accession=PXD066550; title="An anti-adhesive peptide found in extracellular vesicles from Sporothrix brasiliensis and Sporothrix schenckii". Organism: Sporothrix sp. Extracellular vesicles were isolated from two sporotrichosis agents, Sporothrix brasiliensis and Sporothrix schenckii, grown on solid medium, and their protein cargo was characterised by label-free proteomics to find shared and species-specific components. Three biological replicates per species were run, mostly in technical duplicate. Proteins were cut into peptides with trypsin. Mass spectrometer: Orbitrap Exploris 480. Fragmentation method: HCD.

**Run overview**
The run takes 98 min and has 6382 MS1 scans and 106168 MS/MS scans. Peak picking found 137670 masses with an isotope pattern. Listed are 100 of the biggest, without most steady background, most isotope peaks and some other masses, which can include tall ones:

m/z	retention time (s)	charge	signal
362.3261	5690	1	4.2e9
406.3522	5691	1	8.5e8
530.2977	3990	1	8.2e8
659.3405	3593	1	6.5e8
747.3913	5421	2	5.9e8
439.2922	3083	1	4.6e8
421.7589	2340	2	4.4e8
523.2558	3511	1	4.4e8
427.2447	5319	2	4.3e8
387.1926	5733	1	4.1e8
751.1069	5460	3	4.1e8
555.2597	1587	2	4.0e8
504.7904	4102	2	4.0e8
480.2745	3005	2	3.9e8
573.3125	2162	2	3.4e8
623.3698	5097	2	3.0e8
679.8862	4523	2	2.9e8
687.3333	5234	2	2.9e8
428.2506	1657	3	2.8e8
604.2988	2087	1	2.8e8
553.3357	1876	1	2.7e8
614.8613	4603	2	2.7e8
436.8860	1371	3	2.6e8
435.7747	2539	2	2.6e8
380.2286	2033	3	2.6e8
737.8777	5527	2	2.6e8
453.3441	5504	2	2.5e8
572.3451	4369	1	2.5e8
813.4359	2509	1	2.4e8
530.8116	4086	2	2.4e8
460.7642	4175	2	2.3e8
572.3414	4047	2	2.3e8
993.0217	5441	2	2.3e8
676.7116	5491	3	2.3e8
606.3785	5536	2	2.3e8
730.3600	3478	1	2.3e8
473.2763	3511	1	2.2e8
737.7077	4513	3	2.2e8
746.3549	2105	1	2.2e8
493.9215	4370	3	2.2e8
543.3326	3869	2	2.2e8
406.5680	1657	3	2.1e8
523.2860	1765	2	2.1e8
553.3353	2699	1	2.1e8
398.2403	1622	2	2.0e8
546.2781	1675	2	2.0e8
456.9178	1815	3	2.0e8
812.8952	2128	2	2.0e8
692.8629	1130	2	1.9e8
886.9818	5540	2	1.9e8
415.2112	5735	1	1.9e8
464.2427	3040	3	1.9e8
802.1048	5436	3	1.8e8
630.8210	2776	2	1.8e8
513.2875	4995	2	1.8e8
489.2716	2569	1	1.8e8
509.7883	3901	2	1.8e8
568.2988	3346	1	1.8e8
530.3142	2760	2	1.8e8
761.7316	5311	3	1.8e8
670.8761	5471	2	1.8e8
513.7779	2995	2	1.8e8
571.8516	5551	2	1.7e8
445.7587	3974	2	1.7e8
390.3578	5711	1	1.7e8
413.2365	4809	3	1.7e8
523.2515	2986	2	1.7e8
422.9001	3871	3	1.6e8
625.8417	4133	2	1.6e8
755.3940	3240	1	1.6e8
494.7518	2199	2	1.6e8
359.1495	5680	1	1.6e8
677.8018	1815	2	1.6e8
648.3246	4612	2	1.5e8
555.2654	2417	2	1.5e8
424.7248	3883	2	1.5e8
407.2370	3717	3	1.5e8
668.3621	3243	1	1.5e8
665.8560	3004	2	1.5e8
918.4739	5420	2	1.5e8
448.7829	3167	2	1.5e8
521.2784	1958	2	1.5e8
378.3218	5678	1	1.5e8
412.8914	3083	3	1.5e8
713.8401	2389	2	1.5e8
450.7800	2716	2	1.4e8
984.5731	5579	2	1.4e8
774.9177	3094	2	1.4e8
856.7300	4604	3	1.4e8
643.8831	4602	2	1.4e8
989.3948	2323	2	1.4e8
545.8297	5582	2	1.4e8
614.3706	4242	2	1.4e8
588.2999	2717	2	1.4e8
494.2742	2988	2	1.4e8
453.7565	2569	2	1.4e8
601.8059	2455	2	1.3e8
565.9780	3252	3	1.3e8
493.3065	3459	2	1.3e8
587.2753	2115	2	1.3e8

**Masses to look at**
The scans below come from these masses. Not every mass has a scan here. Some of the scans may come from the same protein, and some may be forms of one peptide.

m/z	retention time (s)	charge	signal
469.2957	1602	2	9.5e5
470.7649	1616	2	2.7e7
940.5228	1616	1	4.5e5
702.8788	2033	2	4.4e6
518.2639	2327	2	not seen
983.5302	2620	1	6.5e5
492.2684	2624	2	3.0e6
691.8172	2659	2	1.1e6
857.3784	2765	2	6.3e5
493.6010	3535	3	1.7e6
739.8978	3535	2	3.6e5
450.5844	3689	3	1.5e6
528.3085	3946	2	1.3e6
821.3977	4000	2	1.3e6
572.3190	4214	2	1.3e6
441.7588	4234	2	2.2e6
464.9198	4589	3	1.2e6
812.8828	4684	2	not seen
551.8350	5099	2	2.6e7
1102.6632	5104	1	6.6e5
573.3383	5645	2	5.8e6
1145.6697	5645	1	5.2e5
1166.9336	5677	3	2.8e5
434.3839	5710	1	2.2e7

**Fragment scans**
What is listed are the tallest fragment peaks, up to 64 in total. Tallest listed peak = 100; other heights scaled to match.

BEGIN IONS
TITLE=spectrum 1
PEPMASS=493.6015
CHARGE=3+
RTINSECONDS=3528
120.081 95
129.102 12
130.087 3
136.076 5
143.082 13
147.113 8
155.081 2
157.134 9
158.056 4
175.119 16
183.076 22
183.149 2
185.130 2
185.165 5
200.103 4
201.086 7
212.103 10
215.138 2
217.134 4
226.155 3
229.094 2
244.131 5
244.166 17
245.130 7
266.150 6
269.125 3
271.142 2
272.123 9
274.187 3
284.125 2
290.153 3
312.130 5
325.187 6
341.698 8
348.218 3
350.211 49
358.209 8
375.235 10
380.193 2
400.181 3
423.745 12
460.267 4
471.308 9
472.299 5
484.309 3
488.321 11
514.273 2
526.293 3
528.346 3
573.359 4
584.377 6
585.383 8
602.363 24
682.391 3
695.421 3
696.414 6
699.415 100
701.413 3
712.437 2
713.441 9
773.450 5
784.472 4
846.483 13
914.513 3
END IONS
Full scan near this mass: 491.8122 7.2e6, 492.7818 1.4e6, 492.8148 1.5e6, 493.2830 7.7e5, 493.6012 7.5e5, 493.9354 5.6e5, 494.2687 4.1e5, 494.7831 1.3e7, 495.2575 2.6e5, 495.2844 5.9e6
Rank 1: ALNEHNVQIWVR
Est. probability: 90%
Alternative assignments: none found
From: ATP citrate synthase (acl2, A0ABP0D9L6, Sporothrix epigloea)
Labelled peaks:
157.134,a2
175.119,y1
185.130,b2
274.187,y2
460.267,y3
526.293,y8++
573.359,y4
701.413,y5
914.513,y7

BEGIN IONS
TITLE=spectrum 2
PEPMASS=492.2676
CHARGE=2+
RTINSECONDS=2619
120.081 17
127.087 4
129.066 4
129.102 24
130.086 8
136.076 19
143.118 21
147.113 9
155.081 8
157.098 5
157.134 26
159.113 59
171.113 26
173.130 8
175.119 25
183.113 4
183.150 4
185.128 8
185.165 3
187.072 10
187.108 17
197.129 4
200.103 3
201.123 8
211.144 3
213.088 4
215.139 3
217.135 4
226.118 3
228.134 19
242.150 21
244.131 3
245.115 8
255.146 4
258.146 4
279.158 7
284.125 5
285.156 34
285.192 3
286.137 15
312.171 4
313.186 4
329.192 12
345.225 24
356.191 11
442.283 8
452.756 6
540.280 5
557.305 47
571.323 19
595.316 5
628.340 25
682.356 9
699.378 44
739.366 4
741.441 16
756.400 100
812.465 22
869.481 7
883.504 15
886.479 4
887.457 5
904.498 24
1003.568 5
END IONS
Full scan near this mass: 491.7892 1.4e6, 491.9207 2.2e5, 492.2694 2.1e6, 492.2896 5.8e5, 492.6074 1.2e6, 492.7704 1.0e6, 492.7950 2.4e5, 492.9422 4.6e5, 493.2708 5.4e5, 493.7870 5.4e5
Rank 1: (carb)-AIGAAPDAVR
Est. probability: 85%
Alternative assignments: none found
From: ATP synthase f chain, mitochondrial (ATP17, A0ABP0E3E9, Sporothrix epigloea)
Labelled peaks:
129.066,GA internal
143.118,IG-CO internal
171.113,IG internal
175.119,y1
187.072,DA internal
200.103,GAA internal
213.088,PD internal
228.134,b2
242.150,IGA internal
279.158,y5++
284.125,APD internal
285.156,b3
313.186,IGAA internal
345.225,y3
356.191,b4
540.280,y5-NH3
557.305,y5
628.340,y6
682.356,y7-NH3
699.378,y7
739.366,y8-NH3
756.400,y8
869.481,y9

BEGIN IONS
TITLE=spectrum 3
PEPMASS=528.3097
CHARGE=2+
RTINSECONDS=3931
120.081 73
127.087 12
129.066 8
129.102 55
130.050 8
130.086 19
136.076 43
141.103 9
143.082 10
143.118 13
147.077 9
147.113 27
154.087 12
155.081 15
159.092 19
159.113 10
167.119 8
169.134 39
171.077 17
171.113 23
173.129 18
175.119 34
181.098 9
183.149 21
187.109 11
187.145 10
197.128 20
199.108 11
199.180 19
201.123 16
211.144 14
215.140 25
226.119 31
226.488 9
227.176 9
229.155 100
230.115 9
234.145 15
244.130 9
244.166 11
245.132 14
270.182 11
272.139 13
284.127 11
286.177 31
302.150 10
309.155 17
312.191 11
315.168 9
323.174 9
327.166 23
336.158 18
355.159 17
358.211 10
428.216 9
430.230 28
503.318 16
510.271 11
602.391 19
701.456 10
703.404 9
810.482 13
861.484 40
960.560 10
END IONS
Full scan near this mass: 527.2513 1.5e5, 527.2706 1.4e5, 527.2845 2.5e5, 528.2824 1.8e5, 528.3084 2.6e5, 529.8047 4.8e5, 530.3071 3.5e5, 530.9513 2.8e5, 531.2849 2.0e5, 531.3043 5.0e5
Rank 1: (pyro)-QGSVVVGIVSK
Est. probability: 90%
Alternative assignments: none found
From: Proteasome subunit alpha type (PRE5, A0ABP0BHW1, Sporothrix eucalyptigena)
Labelled peaks:
129.102,y1-H2O
130.086,y1-NH3
147.113,y1
234.145,y2
327.166,a4
355.159,b4
503.318,y5
602.391,y6
701.456,y7

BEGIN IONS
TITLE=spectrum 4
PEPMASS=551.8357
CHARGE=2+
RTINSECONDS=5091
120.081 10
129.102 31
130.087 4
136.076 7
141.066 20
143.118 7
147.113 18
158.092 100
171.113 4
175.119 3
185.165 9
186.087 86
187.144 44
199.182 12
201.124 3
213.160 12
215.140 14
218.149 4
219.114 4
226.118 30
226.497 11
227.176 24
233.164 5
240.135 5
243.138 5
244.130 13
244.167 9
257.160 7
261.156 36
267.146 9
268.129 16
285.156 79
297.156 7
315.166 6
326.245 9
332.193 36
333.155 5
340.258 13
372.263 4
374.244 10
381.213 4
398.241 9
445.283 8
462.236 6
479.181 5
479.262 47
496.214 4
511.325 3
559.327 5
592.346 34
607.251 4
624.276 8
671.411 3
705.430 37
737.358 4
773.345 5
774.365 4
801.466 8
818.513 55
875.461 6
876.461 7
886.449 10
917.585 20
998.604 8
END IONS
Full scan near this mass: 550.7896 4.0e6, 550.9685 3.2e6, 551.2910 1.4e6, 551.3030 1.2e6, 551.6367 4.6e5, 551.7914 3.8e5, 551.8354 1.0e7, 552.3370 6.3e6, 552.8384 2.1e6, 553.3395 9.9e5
Rank 1: NAVLLIFANK
Est. probability: 99%
Alternative assignments: none found
From: ADP-ribosylation factor (ARF1, A0ABP0CDG4, Sporothrix eucalyptigena)
Labelled peaks:
120.081,immonium F
129.102,y1-H2O
130.087,y1-NH3
143.118,AV-CO internal
147.113,y1
158.092,a2
171.113,AV internal
185.165,VL-CO internal
186.087,b2
199.182,LL-CO internal
213.160,VL internal
219.114,FA internal
227.176,LL internal
244.130,y2-NH3
257.160,a3
261.156,y2
267.146,b3-H2O
268.129,b3-NH3
285.156,b3
315.166,y3-NH3
326.245,VLL internal
332.193,y3
333.155,FAN internal
340.258,LLI internal
374.244,LIF internal
381.213,b4-NH3
398.241,b4
445.283,LIFA internal
462.236,y4-NH3
479.262,y4
511.325,b5
592.346,y5
705.430,y6
818.513,y7
917.585,y8

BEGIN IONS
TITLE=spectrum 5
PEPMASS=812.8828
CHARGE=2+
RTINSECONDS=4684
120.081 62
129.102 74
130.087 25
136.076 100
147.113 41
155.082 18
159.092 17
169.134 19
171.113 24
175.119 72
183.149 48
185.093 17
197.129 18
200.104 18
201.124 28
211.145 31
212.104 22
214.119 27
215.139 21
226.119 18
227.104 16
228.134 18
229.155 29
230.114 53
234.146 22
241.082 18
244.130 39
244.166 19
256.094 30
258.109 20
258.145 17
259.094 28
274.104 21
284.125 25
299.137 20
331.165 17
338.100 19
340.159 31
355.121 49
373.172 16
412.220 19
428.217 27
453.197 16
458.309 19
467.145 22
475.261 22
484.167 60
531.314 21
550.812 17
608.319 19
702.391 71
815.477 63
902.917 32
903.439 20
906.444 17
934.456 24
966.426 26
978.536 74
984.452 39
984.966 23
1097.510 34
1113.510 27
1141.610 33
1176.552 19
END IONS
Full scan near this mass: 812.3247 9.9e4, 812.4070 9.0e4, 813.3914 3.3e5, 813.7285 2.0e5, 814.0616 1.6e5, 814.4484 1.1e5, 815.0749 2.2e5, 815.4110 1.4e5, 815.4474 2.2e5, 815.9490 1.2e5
Rank 1: (pyro)-QNEEYYININSVR
Est. probability: 98%
Alternative assignments: none found
From: ATP citrate synthase (acl2, A0ABP0D9L6, Sporothrix epigloea)
Labelled peaks:
136.076,immonium Y
175.119,y1
338.100,b3-NH3
355.121,b3
467.145,b4-NH3
475.261,y4
484.167,b4
702.391,y6
815.477,y7
978.536,y8
1141.610,y9

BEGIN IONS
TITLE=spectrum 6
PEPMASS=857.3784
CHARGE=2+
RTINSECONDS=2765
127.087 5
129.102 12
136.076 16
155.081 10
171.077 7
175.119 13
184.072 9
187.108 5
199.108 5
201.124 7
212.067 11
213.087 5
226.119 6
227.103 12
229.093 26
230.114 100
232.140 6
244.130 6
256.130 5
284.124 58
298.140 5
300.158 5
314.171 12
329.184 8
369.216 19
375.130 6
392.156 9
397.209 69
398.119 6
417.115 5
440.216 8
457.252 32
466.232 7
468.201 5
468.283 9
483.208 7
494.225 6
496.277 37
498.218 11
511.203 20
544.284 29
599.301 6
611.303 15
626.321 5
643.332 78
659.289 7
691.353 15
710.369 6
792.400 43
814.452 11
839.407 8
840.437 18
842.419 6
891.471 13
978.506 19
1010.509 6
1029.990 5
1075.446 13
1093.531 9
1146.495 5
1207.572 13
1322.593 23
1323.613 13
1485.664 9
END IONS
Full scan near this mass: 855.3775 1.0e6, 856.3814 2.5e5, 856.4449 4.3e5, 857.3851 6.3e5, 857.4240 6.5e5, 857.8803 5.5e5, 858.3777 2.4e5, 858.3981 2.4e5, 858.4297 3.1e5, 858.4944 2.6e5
Rank 1: NNYDNDSVTFSPQGR
Est. probability: 99%
Alternative assignments: none found
From: Proteasome subunit alpha type (PRE5, A0ABP0BHW1, Sporothrix eucalyptigena)
Labelled peaks:
136.076,immonium Y
175.119,y1
212.067,b2-NH3
229.093,b2
232.140,y2
375.130,b3-NH3
392.156,b3
457.252,y4
544.284,y5
691.353,y6
792.400,y7
891.471,y8
978.506,y9
1093.531,y10
1207.572,y11
1322.593,y12
1485.664,y13

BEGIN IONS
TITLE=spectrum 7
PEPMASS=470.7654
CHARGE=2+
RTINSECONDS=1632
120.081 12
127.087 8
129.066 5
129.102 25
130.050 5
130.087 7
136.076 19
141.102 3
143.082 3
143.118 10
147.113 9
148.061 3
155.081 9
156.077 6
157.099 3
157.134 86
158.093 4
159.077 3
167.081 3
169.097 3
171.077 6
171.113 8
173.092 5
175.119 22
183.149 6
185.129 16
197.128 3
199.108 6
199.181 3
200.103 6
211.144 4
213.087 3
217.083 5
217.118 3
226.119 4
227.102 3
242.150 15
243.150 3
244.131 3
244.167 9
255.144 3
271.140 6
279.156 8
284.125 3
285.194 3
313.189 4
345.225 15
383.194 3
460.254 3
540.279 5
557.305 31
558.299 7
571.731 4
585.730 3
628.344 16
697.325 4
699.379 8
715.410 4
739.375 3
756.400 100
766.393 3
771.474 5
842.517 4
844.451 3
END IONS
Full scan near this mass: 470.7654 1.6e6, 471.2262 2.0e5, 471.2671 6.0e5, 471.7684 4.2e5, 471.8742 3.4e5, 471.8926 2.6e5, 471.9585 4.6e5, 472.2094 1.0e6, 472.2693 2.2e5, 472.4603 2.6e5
Relative to scan 2, this peptide measures about 43.00 Da lighter. Recurring here: scan 2's y1, y3, y5, y5++, y6, y7 and y8. Shifted by that mass: scan 2's b2 to 185.129, b3 to 242.150, b4 to 313.189.
Rank 1: AIGAAPDAVR
Est. probability: 99%
Alternative assignments: none found
From: ATP synthase f chain, mitochondrial (ATP17, A0ABP0E3E9, Sporothrix epigloea)
Labelled peaks:
129.066,GA internal
141.102,AP-CO internal
143.082,AA internal
143.118,IG-CO internal
157.134,a2
158.093,y1-NH3
169.097,AP internal
171.113,IG internal
175.119,y1
185.129,b2
200.103,GAA internal
213.087,PD internal
242.150,b3
279.156,y5++
284.125,APD internal
285.194,a4
313.189,b4
345.225,y3
383.194,PDAV internal
460.254,y4
540.279,y5-NH3
557.305,y5
628.344,y6
699.379,y7
739.375,y8-NH3
756.400,y8

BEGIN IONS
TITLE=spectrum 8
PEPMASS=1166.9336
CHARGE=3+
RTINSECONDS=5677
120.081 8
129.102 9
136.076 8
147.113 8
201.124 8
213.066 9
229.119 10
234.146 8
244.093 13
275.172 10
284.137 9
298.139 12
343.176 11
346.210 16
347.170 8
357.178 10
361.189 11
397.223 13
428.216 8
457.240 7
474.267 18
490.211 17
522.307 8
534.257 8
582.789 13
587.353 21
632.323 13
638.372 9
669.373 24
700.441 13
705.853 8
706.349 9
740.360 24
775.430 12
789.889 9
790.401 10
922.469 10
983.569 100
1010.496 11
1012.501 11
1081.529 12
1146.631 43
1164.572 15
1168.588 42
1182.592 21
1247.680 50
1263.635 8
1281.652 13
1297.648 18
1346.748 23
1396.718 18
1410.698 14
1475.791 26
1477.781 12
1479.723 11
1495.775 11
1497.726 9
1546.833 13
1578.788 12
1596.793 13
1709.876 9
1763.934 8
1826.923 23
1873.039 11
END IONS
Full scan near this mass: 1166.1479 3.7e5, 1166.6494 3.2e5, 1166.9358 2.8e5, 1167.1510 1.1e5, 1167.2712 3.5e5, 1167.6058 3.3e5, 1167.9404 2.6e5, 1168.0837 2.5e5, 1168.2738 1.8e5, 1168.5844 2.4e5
Rank 1: LASLHFPEDATVESVLDQAEVTYPWLLQAGAK
Est. probability: 99%
Alternative assignments: none found
From: ATP citrate synthase (acl2, A0ABP0D9L6, Sporothrix epigloea)
Labelled peaks:
120.081,immonium F
129.102,y1-H2O
136.076,immonium Y
147.113,y1
201.124,y2-NH3
229.119,VE internal
244.093,DQ internal
275.172,y3
346.210,y4
357.178,LDQ internal
397.223,PWL internal
428.216,LDQA internal
457.240,y5-NH3
474.267,y5
522.307,b5
582.789,b11-H2O++
587.353,y6
632.323,b12-H2O++
638.372,PWLLQ internal
669.373,b6
700.441,y7
705.853,b13++
706.349,b13++ isotope
740.360,b14-H2O++
789.889,b15-H2O++
983.569,y9
1010.496,b9
1012.501,b19++
1081.529,b10
1146.631,y10
1164.572,b11-H2O
1182.592,b11
1247.680,y11
1263.635,b12-H2O
1281.652,b12
1346.748,y12
1410.698,b13
1475.791,y13
1479.723,b14-H2O
1497.726,b14
1546.833,y14
1578.788,b15-H2O
1596.793,b15
1709.876,b16

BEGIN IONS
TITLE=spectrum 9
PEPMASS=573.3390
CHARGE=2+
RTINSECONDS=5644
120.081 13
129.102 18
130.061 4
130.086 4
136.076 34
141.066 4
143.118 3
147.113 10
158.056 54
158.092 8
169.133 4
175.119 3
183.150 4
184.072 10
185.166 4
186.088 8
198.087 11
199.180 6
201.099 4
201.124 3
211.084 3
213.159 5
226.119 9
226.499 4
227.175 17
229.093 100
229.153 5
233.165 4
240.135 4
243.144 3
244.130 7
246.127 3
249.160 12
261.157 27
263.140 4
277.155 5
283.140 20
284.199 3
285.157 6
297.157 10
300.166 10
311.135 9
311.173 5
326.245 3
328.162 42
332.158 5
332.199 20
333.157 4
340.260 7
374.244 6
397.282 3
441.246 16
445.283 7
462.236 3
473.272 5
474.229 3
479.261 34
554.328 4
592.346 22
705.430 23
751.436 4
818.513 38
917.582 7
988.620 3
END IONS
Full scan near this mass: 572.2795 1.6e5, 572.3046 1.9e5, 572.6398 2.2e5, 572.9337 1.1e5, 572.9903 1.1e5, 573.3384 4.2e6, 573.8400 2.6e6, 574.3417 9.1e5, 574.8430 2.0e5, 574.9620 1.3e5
Against scan 4, this peptide measures about 43.01 Da heavier. Shared peaks include scan 4's y1, y2, y4, y5, y6, y7 and y8. Shifted by that mass: scan 4's b2 to 229.093, b3 to 328.162, b4 to 441.246, b5 to 554.328.
Rank 1: (carb)-NAVLLIFANK
Est. probability: 90%
Alternative assignments: none found
From: ADP-ribosylation factor (ARF1, A0ABP0CDG4, Sporothrix eucalyptigena)
Labelled peaks:
120.081,immonium F
129.102,y1-H2O
130.061,a1
130.086,y1-NH3
147.113,y1
158.056,b1
158.092,AN-CO internal
185.166,VL-CO internal
186.088,AN internal
199.180,LL-CO internal
201.099,a2
211.084,b2-H2O
213.159,VL internal
227.175,LL internal
229.093,b2
243.144,y2-H2O
244.130,y2-NH3
261.157,y2
284.199,AVL internal
300.166,a3
311.135,b3-NH3
326.245,VLL internal
328.162,b3
332.199,IFA internal
333.157,FAN internal
340.260,LLI internal
374.244,LIF internal
397.282,AVLL internal
441.246,b4
445.283,LIFA internal
462.236,y4-NH3
479.261,y4
554.328,b5
592.346,y5
705.430,y6
818.513,y7
917.582,y8
988.620,y9

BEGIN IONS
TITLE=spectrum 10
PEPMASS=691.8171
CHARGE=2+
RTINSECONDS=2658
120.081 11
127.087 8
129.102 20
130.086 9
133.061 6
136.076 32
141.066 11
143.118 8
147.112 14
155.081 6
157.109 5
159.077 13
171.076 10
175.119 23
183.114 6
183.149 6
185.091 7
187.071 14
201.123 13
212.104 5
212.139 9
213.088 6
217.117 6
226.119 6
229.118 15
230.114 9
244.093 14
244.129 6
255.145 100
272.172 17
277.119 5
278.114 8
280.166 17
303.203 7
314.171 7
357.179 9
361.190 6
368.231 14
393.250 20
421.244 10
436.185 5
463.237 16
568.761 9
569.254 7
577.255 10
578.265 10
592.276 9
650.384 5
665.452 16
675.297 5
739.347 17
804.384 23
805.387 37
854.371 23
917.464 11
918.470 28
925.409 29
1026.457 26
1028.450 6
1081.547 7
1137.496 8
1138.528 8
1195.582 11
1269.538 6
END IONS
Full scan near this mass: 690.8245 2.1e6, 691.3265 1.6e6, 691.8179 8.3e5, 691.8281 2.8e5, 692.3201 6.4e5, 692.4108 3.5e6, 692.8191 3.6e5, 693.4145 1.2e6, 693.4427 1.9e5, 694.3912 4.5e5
Rank 1: LDQTADFEC(cam)GVK
Est. probability: 99%
Alternative assignments: none found
From: ATP citrate synthase (acl2, A0ABP0D9L6, Sporothrix epigloea)
Labelled peaks:
120.081,immonium F
129.102,y1-H2O
130.086,y1-NH3
147.112,y1
201.123,a2
229.118,b2
303.203,y3
357.179,b3
463.237,y4
568.761,y10-H2O++
592.276,y5
739.347,y6
854.371,y7
925.409,y8
1026.457,y9
1137.496,y10-NH3
1269.538,y11
Looks chimeric with: GEGGYLLNSEGER [z=2] - y1 175.119, b2 187.071, b3 244.093, y5 577.255, b8 804.384, y8 917.464

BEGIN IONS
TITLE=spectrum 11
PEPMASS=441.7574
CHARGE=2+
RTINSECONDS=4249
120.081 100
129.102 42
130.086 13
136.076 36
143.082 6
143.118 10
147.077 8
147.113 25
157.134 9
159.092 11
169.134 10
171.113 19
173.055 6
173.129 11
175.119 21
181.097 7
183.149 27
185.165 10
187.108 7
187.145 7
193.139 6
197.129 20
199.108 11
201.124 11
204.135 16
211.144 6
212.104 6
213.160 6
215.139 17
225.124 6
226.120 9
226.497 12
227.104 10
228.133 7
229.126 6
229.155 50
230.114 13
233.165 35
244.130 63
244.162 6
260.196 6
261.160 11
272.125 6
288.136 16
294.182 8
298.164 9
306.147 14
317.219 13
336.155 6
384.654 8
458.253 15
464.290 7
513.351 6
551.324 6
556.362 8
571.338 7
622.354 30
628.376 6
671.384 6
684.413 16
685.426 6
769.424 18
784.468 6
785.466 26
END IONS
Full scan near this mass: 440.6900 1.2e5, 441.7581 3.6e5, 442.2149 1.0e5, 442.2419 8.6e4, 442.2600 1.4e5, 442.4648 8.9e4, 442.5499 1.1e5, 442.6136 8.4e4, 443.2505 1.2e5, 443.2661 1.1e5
Rank 1: IFASFLGK
Est. probability: 99%
Alternative assignments: none found
From: ADP-ribosylation factor (ARF1, A0ABP0CDG4, Sporothrix eucalyptigena)
Labelled peaks:
120.081,immonium F
129.102,y1-H2O
130.086,y1-NH3
147.113,y1
187.108,y2-NH3
204.135,y2
233.165,a2
261.160,b2
288.136,FAS-H2O internal
306.147,FAS internal
317.219,y3
464.290,y4
551.324,y5
622.354,y6
769.424,y7

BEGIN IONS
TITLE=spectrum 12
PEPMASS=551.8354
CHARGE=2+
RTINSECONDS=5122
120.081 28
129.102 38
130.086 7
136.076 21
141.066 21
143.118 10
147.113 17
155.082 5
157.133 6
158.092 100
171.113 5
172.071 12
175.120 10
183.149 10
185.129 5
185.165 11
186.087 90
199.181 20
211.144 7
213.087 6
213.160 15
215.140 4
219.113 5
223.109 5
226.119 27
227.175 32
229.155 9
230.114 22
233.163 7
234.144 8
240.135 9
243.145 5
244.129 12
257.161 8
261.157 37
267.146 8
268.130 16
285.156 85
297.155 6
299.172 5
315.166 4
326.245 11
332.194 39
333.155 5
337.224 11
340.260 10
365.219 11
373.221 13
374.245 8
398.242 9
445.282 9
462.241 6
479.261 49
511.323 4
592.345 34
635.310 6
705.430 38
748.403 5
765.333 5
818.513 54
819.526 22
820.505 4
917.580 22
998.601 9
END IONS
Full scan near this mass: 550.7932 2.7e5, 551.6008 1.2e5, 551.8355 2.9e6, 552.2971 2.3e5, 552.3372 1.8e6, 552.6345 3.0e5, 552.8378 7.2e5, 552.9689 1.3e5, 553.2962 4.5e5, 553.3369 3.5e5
The same precursor as scan 4. Recurring here: scan 4's y1, y2, y3, y4, y5, y6, y7 and y8.
Rank 1: NAVLLIFANK
Est. probability: 99%
Alternative assignments: none found
From: ADP-ribosylation factor (ARF1, A0ABP0CDG4, Sporothrix eucalyptigena)
Labelled peaks:
120.081,immonium F
129.102,y1-H2O
130.086,y1-NH3
143.118,AV-CO internal
147.113,y1
158.092,a2
171.113,AV internal
185.165,VL-CO internal
186.087,b2
199.181,LL-CO internal
213.160,VL internal
219.113,FA internal
227.175,LL internal
243.145,y2-H2O
244.129,y2-NH3
257.161,a3
261.157,y2
267.146,b3-H2O
268.130,b3-NH3
285.156,b3
315.166,y3-NH3
326.245,VLL internal
332.194,y3
333.155,FAN internal
340.260,LLI internal
374.245,LIF internal
398.242,b4
445.282,LIFA internal
479.261,y4
511.323,b5
592.345,y5
705.430,y6
818.513,y7
917.580,y8

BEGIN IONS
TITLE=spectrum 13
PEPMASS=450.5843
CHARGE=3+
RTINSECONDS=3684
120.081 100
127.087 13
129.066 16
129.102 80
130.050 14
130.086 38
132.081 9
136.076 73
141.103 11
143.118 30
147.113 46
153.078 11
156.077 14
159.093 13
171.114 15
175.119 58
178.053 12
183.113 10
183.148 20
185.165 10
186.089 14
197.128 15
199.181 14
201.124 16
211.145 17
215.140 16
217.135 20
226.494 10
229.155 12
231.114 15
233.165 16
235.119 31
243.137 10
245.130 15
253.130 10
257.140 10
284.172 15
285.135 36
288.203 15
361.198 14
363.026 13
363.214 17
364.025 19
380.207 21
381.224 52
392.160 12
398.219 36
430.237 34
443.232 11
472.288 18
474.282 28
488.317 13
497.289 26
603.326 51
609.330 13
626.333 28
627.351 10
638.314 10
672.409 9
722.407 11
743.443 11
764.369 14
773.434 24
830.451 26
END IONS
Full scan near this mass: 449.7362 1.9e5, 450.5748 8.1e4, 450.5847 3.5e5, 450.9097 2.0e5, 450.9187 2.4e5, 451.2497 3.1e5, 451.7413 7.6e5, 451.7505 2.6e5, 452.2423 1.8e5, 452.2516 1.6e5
Rank 1: HFLVEPFVPHK
Est. probability: 99%
Alternative assignments: none found
From: ATP citrate synthase (acl2, A0ABP0D9L6, Sporothrix epigloea)
Labelled peaks:
120.081,immonium F
129.102,y1-H2O
130.086,y1-NH3
147.113,y1
257.140,a2
284.172,y2
285.135,b2
363.214,y3-H2O
380.207,b3-H2O
381.224,y3
398.219,b3
497.289,b4
626.333,b5

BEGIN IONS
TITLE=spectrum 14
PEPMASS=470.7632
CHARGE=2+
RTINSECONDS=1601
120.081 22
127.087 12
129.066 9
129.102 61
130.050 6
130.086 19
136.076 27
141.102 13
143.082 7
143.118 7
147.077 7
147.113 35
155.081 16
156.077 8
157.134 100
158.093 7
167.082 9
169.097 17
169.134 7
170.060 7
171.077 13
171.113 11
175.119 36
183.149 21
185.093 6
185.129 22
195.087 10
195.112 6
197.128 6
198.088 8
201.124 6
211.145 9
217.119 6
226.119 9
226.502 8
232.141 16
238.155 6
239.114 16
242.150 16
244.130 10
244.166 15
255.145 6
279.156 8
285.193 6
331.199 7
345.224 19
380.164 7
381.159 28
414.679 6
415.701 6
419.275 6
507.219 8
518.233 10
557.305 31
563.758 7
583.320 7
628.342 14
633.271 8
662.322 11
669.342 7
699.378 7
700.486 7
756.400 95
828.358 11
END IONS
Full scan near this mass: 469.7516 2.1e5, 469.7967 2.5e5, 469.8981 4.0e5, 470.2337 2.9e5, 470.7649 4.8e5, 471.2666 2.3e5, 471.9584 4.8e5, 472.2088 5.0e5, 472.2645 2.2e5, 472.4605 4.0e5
The same precursor as scan 7. Shared peaks include that scan's b3, y1, y3, y5, y5++, y6, y7 and y8.
Rank 1: AIGAAPDAVR
Est. probability: 99%
Alternative assignments: none found
From: ATP synthase f chain, mitochondrial (ATP17, A0ABP0E3E9, Sporothrix epigloea)
Labelled peaks:
157.134,a2
158.093,y1-NH3
175.119,y1
185.129,b2
242.150,b3
279.156,y5++
345.224,y3
557.305,y5
628.342,y6
699.378,y7
756.400,y8

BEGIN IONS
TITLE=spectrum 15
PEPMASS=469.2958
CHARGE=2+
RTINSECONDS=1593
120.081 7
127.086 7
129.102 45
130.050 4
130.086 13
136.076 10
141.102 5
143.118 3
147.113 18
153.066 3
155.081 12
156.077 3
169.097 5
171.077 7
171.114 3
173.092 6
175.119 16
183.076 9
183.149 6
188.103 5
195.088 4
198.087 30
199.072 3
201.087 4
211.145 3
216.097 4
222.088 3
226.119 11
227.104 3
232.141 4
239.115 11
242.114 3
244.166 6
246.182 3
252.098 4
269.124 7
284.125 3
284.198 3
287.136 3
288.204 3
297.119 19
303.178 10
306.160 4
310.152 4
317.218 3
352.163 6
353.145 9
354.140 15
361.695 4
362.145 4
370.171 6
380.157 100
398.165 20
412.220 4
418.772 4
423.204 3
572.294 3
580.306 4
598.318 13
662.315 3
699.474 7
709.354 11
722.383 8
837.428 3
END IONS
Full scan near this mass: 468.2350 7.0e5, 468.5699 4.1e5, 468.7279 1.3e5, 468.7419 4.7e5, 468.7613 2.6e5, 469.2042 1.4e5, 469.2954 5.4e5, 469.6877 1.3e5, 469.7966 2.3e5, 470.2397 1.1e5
Rank 1: THAVLVAVK
Est. probability: 90%
Alternative assignments: none found
From: Proteasome subunit alpha type (PRE5, A0ABP0BHW1, Sporothrix eucalyptigena)
Labelled peaks:
129.102,y1-H2O
130.086,y1-NH3
147.113,y1
239.115,b2
246.182,y2
310.152,b3
317.218,y3
418.772,y8++
699.474,y7

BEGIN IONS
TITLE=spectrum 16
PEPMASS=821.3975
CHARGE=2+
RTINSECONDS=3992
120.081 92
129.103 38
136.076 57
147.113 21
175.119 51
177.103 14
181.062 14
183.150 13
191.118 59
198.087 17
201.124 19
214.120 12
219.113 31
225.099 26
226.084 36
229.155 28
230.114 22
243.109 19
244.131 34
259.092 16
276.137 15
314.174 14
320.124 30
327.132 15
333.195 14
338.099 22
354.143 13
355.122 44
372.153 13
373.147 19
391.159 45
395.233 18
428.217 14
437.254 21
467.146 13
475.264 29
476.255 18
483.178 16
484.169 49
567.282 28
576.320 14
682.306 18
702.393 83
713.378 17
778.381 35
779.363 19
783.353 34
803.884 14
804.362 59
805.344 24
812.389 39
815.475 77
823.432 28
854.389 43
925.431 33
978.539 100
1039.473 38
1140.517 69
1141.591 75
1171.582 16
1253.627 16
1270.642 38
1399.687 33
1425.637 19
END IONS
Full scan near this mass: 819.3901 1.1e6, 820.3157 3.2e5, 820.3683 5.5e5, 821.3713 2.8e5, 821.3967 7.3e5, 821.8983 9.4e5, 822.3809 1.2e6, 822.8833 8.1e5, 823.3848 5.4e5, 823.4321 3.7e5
Against scan 5, the neutral mass is about 17.03 Da heavier. Recurring here: that scan's y1, y4, y6, y7 and y8. Moved by the same mass: scan 5's b3 to 372.153.
Rank 1: QNEEYYININSVR
Est. probability: 99%
Alternative assignments: none found
From: ATP citrate synthase (acl2, A0ABP0D9L6, Sporothrix epigloea)
Labelled peaks:
136.076,immonium Y
175.119,y1
225.099,b2-H2O
226.084,b2-NH3
243.109,b2
259.092,EE internal
327.132,YY internal
354.143,b3-H2O
355.122,b3-NH3
372.153,b3
475.264,y4
484.169,b4-NH3
702.393,y6
812.389,parent-H2O++
815.475,y7
978.539,y8
1253.627,y10-NH3
1270.642,y10
1399.687,y11
Looks chimeric with: AFGDITNAATDGDFTK [z=2] - y1 147.113, b2 219.113, b3 276.137, b4 391.159, y5 567.282, y6 682.306, y7 783.353, y8 854.389, y9 925.431, y10 1039.473, y11 1140.517

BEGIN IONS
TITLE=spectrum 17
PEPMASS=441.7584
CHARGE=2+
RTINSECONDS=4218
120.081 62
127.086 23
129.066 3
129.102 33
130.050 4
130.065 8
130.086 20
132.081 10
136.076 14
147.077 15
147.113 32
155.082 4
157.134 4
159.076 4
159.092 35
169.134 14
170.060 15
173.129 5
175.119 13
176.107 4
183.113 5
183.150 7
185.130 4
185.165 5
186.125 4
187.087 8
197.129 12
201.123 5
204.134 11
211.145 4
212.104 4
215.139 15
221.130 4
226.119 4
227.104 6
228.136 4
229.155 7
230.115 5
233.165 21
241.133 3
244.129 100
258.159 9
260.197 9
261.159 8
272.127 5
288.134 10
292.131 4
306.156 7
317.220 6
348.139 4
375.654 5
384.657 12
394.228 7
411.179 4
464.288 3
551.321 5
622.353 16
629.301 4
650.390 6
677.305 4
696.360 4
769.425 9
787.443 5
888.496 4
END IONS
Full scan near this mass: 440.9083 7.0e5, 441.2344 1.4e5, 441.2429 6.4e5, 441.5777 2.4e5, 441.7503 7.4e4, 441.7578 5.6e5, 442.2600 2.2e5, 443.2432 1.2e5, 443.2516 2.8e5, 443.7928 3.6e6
Same precursor as scan 11. Recurring here: scan 11's b2, y1, y2, y3, y4, y5, y6 and y7.
Rank 1: IFASFLGK
Est. probability: 99%
Alternative assignments: none found
From: ADP-ribosylation factor (ARF1, A0ABP0CDG4, Sporothrix eucalyptigena)
Labelled peaks:
120.081,immonium F
129.102,y1-H2O
130.086,y1-NH3
147.113,y1
186.125,y2-H2O
204.134,y2
233.165,a2
261.159,b2
317.220,y3
464.288,y4
551.321,y5
622.353,y6
769.425,y7

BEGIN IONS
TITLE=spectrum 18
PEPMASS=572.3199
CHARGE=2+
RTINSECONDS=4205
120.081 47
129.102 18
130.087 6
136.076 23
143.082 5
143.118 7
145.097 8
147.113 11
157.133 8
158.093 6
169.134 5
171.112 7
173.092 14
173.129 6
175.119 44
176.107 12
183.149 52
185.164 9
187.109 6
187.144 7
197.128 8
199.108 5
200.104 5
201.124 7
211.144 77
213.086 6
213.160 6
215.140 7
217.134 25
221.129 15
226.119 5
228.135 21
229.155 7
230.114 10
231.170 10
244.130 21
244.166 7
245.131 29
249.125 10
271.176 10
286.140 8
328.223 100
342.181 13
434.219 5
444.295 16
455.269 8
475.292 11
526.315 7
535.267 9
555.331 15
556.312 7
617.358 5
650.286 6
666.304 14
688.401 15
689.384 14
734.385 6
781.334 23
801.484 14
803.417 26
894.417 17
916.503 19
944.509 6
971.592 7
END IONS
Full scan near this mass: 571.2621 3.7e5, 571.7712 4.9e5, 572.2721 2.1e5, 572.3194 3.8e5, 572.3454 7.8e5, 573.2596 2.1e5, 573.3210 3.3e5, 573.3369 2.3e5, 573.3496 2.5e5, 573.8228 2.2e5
Rank 1: (carb)-AILNYHLTR
Est. probability: 75%
Alternative assignments: none found
From: ATP citrate synthase (acl2, A0ABP0D9L6, Sporothrix epigloea), if the peptide is right
Labelled peaks:
136.076,immonium Y
158.093,y1-NH3
175.119,y1
228.135,b2
455.269,b4
526.315,y4
689.384,y5
803.417,y6
916.503,y7

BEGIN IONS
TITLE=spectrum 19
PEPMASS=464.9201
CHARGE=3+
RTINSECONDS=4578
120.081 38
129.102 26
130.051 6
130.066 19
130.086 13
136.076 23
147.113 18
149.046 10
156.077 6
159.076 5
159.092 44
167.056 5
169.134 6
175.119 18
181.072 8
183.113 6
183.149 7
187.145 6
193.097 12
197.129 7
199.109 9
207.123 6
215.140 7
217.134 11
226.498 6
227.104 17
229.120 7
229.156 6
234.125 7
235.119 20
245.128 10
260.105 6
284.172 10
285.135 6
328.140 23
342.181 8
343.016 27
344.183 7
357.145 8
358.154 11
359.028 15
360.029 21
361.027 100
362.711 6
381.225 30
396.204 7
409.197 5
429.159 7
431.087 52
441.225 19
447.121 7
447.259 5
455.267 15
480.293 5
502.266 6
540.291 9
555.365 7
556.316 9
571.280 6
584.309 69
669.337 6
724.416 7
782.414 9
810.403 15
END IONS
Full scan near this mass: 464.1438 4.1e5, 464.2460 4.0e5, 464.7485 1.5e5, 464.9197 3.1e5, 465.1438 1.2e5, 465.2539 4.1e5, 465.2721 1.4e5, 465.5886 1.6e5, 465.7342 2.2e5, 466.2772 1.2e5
Relative to scan 13, this peptide measures about 43.01 Da heavier. Recurring here: scan 13's y1, y2 and y3. Moved by the same mass: scan 13's b2 to 328.140, b3 to 441.225, b4 to 540.291, b5 to 669.337.
Rank 1: (carb)-HFLVEPFVPHK
Est. probability: 80%
Alternative assignments: none found
From: ATP citrate synthase (acl2, A0ABP0D9L6, Sporothrix epigloea), if the peptide is right
Labelled peaks:
120.081,immonium F
129.102,y1-H2O
130.086,y1-NH3
147.113,y1
181.072,b1
284.172,y2
328.140,b2
362.711,y6++
381.225,y3
441.225,b3
480.293,y4
540.291,b4
669.337,b5
724.416,y6

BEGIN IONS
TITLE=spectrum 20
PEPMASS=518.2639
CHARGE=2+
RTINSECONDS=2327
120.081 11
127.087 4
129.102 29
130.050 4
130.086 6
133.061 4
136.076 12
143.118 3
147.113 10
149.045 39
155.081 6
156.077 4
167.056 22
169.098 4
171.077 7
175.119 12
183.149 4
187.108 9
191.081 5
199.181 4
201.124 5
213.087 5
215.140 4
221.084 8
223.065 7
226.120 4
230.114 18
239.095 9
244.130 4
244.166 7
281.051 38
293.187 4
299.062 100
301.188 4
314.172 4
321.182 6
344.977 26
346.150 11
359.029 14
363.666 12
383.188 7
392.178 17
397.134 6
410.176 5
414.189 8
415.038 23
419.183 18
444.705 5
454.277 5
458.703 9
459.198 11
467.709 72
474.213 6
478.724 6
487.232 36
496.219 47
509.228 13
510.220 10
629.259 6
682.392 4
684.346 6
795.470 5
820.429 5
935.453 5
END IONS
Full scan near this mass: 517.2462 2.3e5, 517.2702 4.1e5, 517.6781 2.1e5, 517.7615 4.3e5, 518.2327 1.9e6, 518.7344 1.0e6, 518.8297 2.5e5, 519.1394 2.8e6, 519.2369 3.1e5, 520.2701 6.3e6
Rank 1: VDYNELGPK isolated at M+1
Est. probability: 80%
Alternative assignments: none found
From: Actin-like protein arp9 (ARP9, A0ABP0BFI5, Sporothrix eucalyptigena), if the peptide is right
Labelled peaks:
129.102,y1-H2O
130.086,y1-NH3
136.076,immonium Y
147.113,y1
187.108,a2
244.166,y2
301.188,y3
820.429,y7
935.453,y8

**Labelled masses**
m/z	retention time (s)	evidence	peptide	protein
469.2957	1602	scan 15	THAVLVAVK	PRE5
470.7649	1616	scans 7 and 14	AIGAAPDAVR	ATP17
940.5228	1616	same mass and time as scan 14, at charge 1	AIGAAPDAVR	ATP17
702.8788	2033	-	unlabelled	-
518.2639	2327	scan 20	VDYNELGPK isolated at M+1 (uncertain)	ARP9, if the peptide is right
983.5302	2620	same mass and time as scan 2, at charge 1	(carb)-AIGAAPDAVR	ATP17
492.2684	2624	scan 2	(carb)-AIGAAPDAVR	ATP17
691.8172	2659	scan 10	LDQTADFEC(cam)GVK	acl2
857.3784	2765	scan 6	NNYDNDSVTFSPQGR	PRE5
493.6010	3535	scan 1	ALNEHNVQIWVR	acl2
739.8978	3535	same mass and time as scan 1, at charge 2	ALNEHNVQIWVR	acl2
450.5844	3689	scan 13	HFLVEPFVPHK	acl2
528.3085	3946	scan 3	(pyro)-QGSVVVGIVSK	PRE5
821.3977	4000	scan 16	QNEEYYININSVR	acl2
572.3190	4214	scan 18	(carb)-AILNYHLTR (uncertain)	acl2, if the peptide is right
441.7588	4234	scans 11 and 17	IFASFLGK	ARF1
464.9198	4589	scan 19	(carb)-HFLVEPFVPHK (uncertain)	acl2, if the peptide is right
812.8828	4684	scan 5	(pyro)-QNEEYYININSVR	acl2
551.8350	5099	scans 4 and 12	NAVLLIFANK	ARF1
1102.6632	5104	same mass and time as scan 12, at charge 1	NAVLLIFANK	ARF1
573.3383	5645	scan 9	(carb)-NAVLLIFANK	ARF1
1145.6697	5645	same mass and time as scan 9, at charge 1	(carb)-NAVLLIFANK	ARF1
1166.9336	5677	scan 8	LASLHFPEDATVESVLDQAEVTYPWLLQAGAK	acl2
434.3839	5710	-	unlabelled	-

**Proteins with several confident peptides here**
- Scans 1, 5, 8, 10, 13 and 16: 5 peptides of ATP citrate synthase (acl2, A0ABP0D9L6, Sporothrix epigloea). These scans cover residues 42-73, 123-146, 248-259 and 421-432 of its 488 residues. Scans 18 and 19 may belong here too.
- Scans 3, 6 and 15: 3 peptides of Proteasome subunit alpha type (PRE5, A0ABP0BHW1, Sporothrix eucalyptigena). These scans cover residues 4-18 and 31-50 of its 274 residues.
- Scans 4, 9, 11, 12 and 17: 2 peptides of ADP-ribosylation factor (ARF1, A0ABP0CDG4, Sporothrix eucalyptigena). These scans cover residues 8-15 and 118-127 of its 184 residues.